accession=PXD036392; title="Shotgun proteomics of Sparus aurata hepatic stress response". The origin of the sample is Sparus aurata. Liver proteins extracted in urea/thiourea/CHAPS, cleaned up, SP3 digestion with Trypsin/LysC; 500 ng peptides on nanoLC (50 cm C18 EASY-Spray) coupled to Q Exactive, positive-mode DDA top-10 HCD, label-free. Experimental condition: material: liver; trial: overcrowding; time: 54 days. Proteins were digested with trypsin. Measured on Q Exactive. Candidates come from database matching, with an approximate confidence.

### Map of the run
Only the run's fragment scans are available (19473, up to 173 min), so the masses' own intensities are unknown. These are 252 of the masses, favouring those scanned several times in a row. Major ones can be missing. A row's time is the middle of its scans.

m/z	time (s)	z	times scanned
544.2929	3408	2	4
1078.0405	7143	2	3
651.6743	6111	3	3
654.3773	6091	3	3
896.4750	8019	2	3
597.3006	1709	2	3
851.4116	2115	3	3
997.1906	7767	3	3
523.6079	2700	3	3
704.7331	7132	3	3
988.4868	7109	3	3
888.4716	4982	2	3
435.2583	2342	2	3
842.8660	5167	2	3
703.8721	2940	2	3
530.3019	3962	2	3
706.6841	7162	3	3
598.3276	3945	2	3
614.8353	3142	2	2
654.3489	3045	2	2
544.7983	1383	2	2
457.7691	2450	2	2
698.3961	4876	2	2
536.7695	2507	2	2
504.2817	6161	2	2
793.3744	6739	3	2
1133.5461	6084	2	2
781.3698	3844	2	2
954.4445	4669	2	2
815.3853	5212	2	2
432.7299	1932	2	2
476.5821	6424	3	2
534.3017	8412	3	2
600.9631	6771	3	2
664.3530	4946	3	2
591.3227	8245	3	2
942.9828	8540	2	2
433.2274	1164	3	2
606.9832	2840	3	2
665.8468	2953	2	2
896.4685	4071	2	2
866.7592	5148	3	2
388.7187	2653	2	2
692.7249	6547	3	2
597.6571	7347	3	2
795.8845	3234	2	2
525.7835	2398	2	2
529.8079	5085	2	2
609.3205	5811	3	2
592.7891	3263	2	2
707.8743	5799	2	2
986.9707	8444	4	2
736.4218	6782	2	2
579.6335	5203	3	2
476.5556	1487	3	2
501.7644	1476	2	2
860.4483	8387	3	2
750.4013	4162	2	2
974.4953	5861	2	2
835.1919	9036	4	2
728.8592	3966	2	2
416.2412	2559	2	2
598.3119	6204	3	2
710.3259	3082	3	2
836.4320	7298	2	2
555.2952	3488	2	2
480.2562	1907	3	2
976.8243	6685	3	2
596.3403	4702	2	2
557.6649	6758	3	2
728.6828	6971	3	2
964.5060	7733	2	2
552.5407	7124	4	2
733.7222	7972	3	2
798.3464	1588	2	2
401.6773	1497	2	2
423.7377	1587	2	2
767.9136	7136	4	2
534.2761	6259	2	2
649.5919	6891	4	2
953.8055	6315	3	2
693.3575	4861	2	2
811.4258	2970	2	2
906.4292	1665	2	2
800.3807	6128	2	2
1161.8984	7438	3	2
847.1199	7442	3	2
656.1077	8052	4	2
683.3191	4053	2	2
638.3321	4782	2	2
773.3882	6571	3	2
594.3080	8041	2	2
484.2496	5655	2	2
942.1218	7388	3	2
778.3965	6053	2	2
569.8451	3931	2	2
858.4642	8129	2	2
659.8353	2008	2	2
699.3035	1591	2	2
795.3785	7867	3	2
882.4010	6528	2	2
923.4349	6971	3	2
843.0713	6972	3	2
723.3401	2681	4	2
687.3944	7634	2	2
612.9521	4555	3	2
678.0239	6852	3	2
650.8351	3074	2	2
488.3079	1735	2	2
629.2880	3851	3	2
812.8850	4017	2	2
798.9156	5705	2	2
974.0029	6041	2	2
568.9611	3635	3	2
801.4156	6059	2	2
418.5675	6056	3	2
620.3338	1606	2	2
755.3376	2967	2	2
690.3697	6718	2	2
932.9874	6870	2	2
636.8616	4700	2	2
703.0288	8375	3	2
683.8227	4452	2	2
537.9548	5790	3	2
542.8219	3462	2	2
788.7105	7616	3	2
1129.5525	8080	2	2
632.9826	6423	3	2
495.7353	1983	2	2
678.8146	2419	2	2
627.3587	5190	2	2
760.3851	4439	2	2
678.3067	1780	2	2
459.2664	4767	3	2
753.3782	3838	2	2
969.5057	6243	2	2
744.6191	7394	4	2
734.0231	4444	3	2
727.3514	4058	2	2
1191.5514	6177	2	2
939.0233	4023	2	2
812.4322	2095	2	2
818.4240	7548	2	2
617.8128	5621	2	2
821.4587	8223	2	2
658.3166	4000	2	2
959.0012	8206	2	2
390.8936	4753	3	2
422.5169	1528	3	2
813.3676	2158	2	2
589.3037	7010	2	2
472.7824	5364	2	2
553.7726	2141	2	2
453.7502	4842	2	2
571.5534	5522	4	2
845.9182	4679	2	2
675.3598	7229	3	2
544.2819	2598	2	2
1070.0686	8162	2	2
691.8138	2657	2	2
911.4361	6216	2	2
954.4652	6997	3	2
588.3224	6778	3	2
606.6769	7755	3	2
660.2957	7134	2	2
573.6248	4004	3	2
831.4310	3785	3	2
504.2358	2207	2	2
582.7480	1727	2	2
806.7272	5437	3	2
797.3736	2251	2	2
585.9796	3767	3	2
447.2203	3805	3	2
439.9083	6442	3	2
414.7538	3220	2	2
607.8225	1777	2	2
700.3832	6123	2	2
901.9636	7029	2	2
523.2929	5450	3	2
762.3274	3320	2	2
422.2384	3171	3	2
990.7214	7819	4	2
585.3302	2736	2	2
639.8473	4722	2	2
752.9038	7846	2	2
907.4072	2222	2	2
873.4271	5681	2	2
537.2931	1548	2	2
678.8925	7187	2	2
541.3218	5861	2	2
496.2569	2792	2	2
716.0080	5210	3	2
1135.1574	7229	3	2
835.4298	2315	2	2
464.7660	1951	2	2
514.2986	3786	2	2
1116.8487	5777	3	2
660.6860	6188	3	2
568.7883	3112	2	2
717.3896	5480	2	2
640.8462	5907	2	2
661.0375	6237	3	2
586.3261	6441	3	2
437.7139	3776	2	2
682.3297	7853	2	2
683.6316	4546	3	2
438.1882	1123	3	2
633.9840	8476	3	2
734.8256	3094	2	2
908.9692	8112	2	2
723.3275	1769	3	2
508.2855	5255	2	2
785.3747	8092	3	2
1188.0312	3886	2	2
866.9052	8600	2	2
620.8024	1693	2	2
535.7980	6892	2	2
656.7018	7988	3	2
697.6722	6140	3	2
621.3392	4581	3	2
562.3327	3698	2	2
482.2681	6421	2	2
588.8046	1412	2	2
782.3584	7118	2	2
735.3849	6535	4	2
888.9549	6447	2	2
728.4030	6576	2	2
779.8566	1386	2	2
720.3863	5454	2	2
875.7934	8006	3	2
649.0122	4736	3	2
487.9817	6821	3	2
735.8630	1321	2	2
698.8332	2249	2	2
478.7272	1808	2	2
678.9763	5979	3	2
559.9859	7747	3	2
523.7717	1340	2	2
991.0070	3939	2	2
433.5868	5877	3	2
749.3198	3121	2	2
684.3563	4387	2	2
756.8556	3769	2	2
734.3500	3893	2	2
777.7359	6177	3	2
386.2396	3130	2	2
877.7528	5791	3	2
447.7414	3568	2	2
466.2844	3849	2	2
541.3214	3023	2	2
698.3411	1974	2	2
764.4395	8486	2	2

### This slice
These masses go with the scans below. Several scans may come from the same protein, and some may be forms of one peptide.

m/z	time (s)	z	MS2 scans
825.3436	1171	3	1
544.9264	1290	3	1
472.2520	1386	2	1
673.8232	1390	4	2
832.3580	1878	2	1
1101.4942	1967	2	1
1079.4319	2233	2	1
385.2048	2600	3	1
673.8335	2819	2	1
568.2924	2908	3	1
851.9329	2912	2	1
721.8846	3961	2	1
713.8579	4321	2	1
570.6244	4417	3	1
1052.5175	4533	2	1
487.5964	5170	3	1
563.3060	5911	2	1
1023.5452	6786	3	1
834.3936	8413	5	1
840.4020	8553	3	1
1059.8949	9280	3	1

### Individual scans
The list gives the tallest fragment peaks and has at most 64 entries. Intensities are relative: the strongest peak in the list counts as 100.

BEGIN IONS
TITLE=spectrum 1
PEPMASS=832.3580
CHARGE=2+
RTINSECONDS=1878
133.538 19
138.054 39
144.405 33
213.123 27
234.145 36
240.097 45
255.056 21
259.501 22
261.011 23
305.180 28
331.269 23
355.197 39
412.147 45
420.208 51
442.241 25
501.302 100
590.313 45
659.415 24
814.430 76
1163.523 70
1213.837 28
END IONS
Peak labels:
234.145  y2
305.180  y3
501.302  y5
1163.523  y11
240.097  b2-H2O
412.147  b4-H2O
355.197  internal PVAS
Suggested sequence: EQDGAGMDTEEPVASK
Match probability: 90%

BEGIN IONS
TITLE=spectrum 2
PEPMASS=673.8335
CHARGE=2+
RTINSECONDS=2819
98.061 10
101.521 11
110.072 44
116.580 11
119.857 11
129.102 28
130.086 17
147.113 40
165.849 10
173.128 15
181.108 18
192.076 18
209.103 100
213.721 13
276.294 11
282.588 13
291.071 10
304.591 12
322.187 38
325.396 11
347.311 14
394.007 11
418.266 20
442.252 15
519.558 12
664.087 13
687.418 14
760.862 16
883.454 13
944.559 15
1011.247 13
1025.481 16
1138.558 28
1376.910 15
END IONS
Peak labels:
147.113  y1
418.266  y4
1025.481  y9
1138.558  y10
209.103  b2
322.187  b3
129.102  y1-H2O
130.086  y1-NH3
181.108  a2
110.072  imm. H
Suggested sequence: AHLEFESDSALK
Match probability: 90%

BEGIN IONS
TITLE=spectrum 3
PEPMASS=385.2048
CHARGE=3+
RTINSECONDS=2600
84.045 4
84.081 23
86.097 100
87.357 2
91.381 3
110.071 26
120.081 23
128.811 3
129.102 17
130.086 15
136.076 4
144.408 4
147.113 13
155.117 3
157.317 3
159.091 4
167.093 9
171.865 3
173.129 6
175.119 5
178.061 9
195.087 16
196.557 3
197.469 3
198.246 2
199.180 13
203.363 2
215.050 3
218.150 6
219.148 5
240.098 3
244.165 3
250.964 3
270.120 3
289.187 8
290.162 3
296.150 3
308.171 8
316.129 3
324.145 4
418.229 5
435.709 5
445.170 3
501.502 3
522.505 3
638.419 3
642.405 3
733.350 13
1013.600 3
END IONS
Peak labels:
147.113  y1
218.150  y2
289.187  y3
418.229  y4
733.350  y6
435.709  y7++
129.102  y1-H2O
130.086  y1-NH3
199.180  a2
167.093  internal GH-CO
195.087  internal GH
296.150  internal HW-CO
308.171  internal LGH
316.129  internal WE
324.145  internal HW
445.170  internal WEE
84.045  imm. E-H2O
84.081  imm. K-NH3
86.097  imm. L/I
110.071  imm. H
159.091  imm. W
Suggested sequence: LLGHWEEAAK
Match probability: 99%

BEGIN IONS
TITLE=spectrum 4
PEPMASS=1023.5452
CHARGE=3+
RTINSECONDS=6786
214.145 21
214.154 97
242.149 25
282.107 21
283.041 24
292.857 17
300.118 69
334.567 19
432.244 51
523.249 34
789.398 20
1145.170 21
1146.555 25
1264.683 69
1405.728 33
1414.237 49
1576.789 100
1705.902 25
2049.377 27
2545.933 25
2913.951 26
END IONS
Peak labels:
432.244  y4
1146.555  y10
1576.789  y14
1264.683  y24++
1414.237  y27++
242.149  b2
1405.728  y27-NH3++
523.249  b5-H2O
214.154  a2
282.107  internal PSD-H2O
300.118  internal PSD
Suggested sequence: QLPSDPSATGILALKPAVYEEVQQTPSTK
Match probability: 60%

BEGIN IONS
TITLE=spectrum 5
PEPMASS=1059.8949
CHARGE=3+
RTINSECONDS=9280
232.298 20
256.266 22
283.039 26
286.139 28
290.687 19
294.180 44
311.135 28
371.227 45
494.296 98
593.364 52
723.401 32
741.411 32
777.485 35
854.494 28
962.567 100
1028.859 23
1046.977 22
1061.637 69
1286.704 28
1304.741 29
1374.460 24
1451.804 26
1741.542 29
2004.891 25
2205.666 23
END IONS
Peak labels:
294.180  y2
494.296  y4
593.364  y5
777.485  y7
962.567  y9
1061.637  y10
286.139  b3
741.411  b7
854.494  b8
1286.704  y12-NH3
723.401  b7-H2O
371.227  internal ALVS
Suggested sequence: VADILTQLLQTDDTAEFNQVNAALVSIFK
Match probability: 90%

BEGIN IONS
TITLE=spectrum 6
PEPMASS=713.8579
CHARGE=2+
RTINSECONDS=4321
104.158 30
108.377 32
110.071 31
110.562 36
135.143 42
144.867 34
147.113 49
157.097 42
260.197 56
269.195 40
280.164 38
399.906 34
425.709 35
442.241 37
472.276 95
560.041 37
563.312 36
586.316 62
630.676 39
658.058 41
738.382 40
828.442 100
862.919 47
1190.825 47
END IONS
Peak labels:
147.113  y1
260.197  y2
472.276  y4
586.316  y5
828.442  y7
563.312  y10++
Suggested sequence: ADDPSLLENPDIK
Match probability: 99%

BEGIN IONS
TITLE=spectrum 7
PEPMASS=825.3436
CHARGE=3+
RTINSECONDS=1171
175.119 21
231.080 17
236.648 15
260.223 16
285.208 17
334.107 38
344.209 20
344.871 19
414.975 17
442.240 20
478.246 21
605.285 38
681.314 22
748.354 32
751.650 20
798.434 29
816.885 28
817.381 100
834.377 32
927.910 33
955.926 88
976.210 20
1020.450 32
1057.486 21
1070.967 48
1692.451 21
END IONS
Peak labels:
175.119  y1
798.434  y7
748.354  y14++
834.377  y16++
955.926  y19++
1020.450  y20++
1070.967  y21++
334.107  b3
Suggested sequence: GEM(ox)TEGGEGDENQGGPDQGNRPAR
Match probability: 90%

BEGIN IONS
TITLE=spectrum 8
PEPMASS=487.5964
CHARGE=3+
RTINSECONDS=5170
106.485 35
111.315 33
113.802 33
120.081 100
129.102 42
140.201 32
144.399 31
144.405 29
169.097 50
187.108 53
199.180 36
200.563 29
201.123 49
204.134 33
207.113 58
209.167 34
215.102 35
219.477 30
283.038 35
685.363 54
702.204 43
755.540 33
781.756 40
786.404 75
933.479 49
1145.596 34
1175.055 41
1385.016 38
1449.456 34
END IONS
Peak labels:
204.134  y2
685.363  y7
786.404  y8
933.479  y9
215.102  b2
129.102  y1-H2O
187.108  a2
120.081  imm. F
Suggested sequence: VDLLSFTGSTHVGK
Match probability: 90%

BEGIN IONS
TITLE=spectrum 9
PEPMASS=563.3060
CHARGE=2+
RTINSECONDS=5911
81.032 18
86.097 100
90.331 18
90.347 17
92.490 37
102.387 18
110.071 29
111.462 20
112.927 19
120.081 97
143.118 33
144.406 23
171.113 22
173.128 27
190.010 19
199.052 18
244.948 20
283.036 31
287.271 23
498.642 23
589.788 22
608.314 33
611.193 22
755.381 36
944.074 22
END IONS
Peak labels:
608.314  y5
755.381  y6
171.113  b2
143.118  a2
86.097  imm. L/I
120.081  imm. F
Suggested sequence: AVSLFTQFGR
Match probability: 90%

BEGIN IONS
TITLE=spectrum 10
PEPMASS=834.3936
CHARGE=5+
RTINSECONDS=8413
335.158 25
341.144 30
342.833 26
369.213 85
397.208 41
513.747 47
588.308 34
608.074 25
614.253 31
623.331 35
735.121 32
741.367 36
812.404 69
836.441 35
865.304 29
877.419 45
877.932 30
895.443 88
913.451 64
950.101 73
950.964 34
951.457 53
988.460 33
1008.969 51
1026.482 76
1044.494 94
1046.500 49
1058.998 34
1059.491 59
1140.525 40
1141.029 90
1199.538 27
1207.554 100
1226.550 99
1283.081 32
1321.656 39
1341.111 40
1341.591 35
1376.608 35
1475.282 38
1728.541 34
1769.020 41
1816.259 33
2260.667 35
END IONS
Peak labels:
623.331  y5
836.441  y7
877.419  y15++
950.964  y16++
1058.998  y18++
1140.525  y19++
1226.550  y21++
1283.081  y22++
950.101  y25+++
741.367  b7
812.404  b8
913.451  b9
1044.494  b10
1207.554  b11
1026.482  b19++
1376.608  b25++
895.443  b9-H2O
513.747  b10-H2O++
1199.538  b22-NH3++
397.208  internal LPAD
1059.491  y18++ isotope
1141.029  y19++ isotope
Suggested sequence: AFVHQSAATMYLPADIGDYTDFYSSRDHATNVGIMFR
Match probability: 90%

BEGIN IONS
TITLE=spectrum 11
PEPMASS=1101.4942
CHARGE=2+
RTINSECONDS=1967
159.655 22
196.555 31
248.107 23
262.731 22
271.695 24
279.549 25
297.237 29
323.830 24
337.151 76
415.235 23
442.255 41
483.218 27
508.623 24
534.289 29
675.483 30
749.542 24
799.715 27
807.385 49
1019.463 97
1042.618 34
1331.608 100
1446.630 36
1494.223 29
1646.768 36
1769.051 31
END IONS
Peak labels:
534.289  y6
807.385  y9
1019.463  y11
1331.608  y14
1446.630  y15
337.151  b3-H2O
Suggested sequence: EPQSNSLDPSQPDGTDSGTAAK
Match probability: 90%

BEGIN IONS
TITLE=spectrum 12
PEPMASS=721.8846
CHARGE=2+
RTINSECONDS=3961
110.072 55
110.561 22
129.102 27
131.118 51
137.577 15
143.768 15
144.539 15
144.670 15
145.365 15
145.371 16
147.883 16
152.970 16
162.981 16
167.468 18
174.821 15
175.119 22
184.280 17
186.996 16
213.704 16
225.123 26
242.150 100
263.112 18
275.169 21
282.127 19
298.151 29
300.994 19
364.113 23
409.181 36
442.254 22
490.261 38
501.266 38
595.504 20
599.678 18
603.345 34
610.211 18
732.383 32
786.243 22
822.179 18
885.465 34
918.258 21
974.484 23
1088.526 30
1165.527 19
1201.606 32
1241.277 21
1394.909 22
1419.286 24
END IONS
Peak labels:
175.119  y1
490.261  y4
603.345  y5
732.383  y6
974.484  y8
1088.526  y9
1201.606  y10
242.150  b2
225.123  b2-NH3
Suggested sequence: LQINNQEIDVTR
Match probability: 99%

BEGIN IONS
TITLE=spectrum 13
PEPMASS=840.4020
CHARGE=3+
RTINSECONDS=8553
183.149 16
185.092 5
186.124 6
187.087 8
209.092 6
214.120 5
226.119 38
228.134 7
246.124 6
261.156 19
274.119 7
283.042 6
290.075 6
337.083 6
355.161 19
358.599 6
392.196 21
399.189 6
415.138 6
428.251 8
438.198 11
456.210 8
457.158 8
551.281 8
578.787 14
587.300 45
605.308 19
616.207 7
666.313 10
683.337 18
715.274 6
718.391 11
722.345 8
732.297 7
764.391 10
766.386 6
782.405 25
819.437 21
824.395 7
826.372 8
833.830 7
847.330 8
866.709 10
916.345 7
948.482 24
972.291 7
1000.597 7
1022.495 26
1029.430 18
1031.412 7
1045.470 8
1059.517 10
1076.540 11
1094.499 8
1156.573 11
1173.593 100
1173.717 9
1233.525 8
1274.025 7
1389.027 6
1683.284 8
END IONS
Peak labels:
261.156  y2
392.196  y3
605.308  y5
718.391  y6
819.437  y7
948.482  y8
1076.540  y9
1173.593  y10
587.300  y10++
732.297  b8
847.330  b9
1233.525  b12
1059.517  y9-NH3
1156.573  y10-NH3
578.787  y10-NH3++
616.207  b7-NH3
715.274  b8-NH3
1029.430  b11-H2O
186.124  internal NV-CO
214.120  internal NV
226.119  internal PQ
228.134  internal LN
246.124  internal SW-CO
274.119  internal SW
355.161  internal PQE
428.251  internal TLNV
456.210  internal PQET
683.337  internal PQETLN
Suggested sequence: GTGGMNDVDISWIPQETLNVMNK
Match probability: 99%

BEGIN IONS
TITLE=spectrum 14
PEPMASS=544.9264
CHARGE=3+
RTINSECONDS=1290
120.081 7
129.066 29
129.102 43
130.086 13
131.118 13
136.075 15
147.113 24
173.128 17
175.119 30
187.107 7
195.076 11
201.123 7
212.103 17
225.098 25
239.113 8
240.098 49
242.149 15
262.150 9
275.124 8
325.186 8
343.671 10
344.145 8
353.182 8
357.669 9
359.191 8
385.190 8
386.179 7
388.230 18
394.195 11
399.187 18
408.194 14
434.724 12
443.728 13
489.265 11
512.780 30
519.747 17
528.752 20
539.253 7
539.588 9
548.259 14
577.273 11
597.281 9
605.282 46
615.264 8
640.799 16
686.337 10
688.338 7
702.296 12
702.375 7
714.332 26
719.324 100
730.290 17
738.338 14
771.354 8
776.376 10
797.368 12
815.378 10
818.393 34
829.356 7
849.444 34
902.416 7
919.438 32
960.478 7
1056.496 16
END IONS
Peak labels:
175.119  y1
388.230  y3
548.259  y4
605.282  y5
719.324  y6
818.393  y7
919.438  y8
1056.496  y9
528.752  y9++
597.281  y10++
640.799  y11++
240.098  b2
353.182  b3
577.273  b5
714.332  b6
357.669  b6++
815.378  b7
408.194  b7++
702.296  y6-NH3
902.416  y8-NH3
519.747  y9-H2O++
688.338  y12-H2O++
797.368  b7-H2O
399.187  b7-H2O++
212.103  a2
325.186  a3
686.337  a6
539.253  p-NH3+++
173.128  internal LS-CO
201.123  internal LS
225.098  internal SH
239.113  internal HT
242.149  internal QL
275.124  internal HH
539.588  p-NH3+++ isotope
Suggested sequence: (pyro)-QQLSHHTVNGC(cam)NVR
Match probability: 99%

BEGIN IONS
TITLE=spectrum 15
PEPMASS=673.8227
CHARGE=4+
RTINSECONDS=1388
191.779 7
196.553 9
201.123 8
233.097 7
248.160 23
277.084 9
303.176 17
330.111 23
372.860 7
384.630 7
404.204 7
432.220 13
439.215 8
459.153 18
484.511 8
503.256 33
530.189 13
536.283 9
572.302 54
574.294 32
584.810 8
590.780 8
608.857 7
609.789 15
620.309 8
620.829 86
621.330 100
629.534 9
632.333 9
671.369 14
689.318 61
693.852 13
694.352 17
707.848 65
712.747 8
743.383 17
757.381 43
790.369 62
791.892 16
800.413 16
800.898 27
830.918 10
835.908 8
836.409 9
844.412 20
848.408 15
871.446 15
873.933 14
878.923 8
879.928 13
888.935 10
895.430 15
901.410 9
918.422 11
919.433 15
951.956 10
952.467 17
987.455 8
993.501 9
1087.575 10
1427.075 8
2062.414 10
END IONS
Peak labels:
303.176  y2
432.220  y3
503.256  y4
574.294  y5
689.318  y6
790.369  y7
918.422  y8
609.789  b11++
439.215  b12+++
707.848  b13++
757.381  b14++
800.898  b15++
844.412  b16++
951.956  b18++
901.410  y8-NH3
987.455  y9-H2O
791.892  b15-H2O++
835.908  b16-NH3++
878.923  b17-H2O++
836.409  b16-NH3++ isotope
Suggested sequence: RGETTEETSRAPVVSSSQTDAAEQR
Match probability: 99%

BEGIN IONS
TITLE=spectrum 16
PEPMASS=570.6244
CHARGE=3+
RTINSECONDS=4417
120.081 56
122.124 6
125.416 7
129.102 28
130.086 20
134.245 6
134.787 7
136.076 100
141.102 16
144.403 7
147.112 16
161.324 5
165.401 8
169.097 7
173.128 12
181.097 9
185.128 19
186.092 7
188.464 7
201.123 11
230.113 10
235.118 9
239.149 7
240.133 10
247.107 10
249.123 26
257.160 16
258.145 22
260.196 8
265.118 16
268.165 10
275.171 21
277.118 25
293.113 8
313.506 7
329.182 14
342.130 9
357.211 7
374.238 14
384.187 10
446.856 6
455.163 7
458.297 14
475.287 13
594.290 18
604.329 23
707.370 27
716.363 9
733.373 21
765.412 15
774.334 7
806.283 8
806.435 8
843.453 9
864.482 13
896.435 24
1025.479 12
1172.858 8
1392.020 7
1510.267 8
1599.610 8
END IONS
Peak labels:
147.112  y1
275.171  y2
374.238  y3
475.287  y4
604.329  y5
733.373  y6
896.435  y7
1025.479  y8
201.123  b2
329.182  b3
129.102  y1-H2O
130.086  y1-NH3
257.160  y2-H2O
258.145  y2-NH3
357.211  y3-NH3
173.128  a2
136.076  imm. Y
Suggested sequence: VTQATLAEYEETVQK
Match probability: 99%

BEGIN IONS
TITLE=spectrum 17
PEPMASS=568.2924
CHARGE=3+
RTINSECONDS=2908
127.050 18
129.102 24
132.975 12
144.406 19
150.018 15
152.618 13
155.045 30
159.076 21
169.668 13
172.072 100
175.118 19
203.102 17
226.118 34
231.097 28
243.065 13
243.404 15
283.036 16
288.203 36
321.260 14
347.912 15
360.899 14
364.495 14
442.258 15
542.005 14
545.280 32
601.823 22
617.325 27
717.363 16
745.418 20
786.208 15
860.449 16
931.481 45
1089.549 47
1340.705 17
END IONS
Peak labels:
175.118  y1
288.203  y2
617.325  y5
745.418  y6
860.449  y7
931.481  y8
1089.549  y10
545.280  y10++
601.823  y11++
172.072  b2
155.045  b2-NH3
159.076  internal SA
203.102  internal TE-CO
231.097  internal TE
Suggested sequence: GNVTEISAADKAEELR
Match probability: 99%

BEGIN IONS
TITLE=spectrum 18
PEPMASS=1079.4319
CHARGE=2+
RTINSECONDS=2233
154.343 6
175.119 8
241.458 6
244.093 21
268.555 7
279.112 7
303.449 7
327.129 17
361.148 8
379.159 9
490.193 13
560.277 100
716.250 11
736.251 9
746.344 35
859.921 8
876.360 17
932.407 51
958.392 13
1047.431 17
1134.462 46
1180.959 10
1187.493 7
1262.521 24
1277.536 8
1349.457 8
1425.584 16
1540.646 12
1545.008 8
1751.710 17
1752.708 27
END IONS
Peak labels:
175.119  y1
560.277  y6
746.344  y8
932.407  y10
1047.431  y11
1134.462  y12
1262.521  y13
1425.584  y14
1751.710  y17
876.360  y17++
244.093  b3
716.250  b7-NH3
327.129  internal PDN
361.148  internal YQS-H2O
379.159  internal YQS
490.193  internal YPDN
1752.708  y17 isotope
Suggested sequence: GGEYPDNYQSDGEGEPGSGSR
Match probability: 99%

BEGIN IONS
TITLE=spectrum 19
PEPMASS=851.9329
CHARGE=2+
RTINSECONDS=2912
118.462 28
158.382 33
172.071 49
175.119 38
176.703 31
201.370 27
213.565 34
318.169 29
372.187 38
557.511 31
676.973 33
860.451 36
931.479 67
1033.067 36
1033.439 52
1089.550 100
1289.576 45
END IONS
The same neutral mass as scan 17, in a different charge state and at about the same time. Shared peaks include scan 17's b2, y1, y7, y8 and y10.
Peak labels:
175.119  y1
860.451  y7
931.479  y8
1089.550  y10
172.071  b2
372.187  b4
Suggested sequence: GNVTEISAADKAEELR
Match probability: 90%

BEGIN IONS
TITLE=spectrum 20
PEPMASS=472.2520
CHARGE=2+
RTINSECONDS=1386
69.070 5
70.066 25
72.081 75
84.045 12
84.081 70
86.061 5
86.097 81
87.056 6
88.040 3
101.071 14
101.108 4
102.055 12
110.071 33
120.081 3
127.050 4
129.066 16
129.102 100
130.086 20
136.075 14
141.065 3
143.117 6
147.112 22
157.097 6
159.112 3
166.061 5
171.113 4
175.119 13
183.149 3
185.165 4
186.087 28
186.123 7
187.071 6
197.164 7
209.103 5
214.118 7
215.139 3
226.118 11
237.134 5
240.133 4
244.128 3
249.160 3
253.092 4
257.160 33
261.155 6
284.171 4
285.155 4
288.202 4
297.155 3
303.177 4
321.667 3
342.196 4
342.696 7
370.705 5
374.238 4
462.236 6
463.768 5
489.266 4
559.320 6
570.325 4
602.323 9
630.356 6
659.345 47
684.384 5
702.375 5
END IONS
Peak labels:
175.119  y1
303.177  y2
602.323  y5
659.345  y6
129.066  b2
186.087  b3
285.155  b4
321.667  y6-NH3++
370.705  y7-H2O++
101.071  a2
257.160  a4
214.118  internal GGV
72.081  imm. V
84.045  imm. E-H2O
86.097  imm. L/I
102.055  imm. E
Suggested sequence: AGGVGEGLQR
Match probability: 75%

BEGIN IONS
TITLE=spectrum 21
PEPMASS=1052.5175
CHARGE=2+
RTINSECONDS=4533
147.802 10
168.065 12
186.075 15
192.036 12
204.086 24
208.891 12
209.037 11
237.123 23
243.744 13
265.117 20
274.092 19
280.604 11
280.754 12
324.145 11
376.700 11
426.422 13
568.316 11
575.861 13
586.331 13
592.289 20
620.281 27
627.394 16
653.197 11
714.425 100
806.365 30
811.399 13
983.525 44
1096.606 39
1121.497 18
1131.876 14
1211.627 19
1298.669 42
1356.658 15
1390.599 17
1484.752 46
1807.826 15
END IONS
Peak labels:
627.394  y5
714.425  y6
983.525  y9
1096.606  y10
1211.627  y11
1298.669  y12
1484.752  y13
811.399  y14++
265.117  b2
620.281  b5
806.365  b6
1121.497  b9
1390.599  b12
237.123  a2
592.289  a5
324.145  internal HW
Suggested sequence: TYFAHWSDLGPDSPQVRK
Match probability: 99%

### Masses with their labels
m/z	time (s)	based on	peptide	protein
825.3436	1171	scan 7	GEM(ox)TEGGEGDENQGGPDQGNRPAR	a variant or close relative of YBX1
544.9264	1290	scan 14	(pyro)-QQLSHHTVNGC(cam)NVR	FAH
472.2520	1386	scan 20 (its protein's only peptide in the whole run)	AGGVGEGLQR (uncertain)	CRAT, if the peptide is right (rests on one peptide)
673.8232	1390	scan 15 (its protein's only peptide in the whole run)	RGETTEETSRAPVVSSSQTDAAEQR	slc22a18 (rests on one peptide)
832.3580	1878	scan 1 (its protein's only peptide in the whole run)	EQDGAGMDTEEPVASK	PNO1 (rests on one peptide)
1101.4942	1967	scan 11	EPQSNSLDPSQPDGTDSGTAAK	IFIH1
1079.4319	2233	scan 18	GGEYPDNYQSDGEGEPGSGSR	YBX1
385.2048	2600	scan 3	LLGHWEEAAK	st13
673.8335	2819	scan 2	AHLEFESDSALK	UCHL3
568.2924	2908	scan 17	GNVTEISAADKAEELR	XPNPEP1
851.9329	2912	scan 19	GNVTEISAADKAEELR	XPNPEP1
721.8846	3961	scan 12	LQINNQEIDVTR	itih3b.2
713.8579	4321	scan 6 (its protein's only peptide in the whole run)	ADDPSLLENPDIK	AKR1B1 (rests on one peptide)
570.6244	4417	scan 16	VTQATLAEYEETVQK	ALDH7A1
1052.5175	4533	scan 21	TYFAHWSDLGPDSPQVRK	Alpha-2 globin (Q19LH2)
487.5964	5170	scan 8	VDLLSFTGSTHVGK	ALDH7A1
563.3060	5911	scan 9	AVSLFTQFGR	Transferrin receptor protein 1 (A0A671UQF5)
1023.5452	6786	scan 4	QLPSDPSATGILALKPAVYEEVQQTPSTK (uncertain)	itih3b.2, if the peptide is right
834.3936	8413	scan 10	AFVHQSAATMYLPADIGDYTDFYSSRDHATNVGIMFR	FAH
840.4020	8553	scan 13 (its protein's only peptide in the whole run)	GTGGMNDVDISWIPQETLNVMNK	Translocon-associated protein subunit alpha (A0A671U6G3) (rests on one peptide)
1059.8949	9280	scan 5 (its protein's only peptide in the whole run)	VADILTQLLQTDDTAEFNQVNAALVSIFK	API5 (rests on one peptide)

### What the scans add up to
- Scans 7 and 18: 2 peptides of Y box binding protein 1 (YBX1, A0A671TKV3) or of its close relatives.
- Scans 8 and 16: 2 peptides of aldehyde dehydrogenase (NAD(+)) (ALDH7A1, A0A671URL5). These scans cover residues 71-85 and 258-271 of its 467 residues.
- Scans 10 and 14: 2 peptides of Fumarylacetoacetase (FAH, A0A671THB9). These scans cover residues 106-142 and 328-341 of its 418 residues.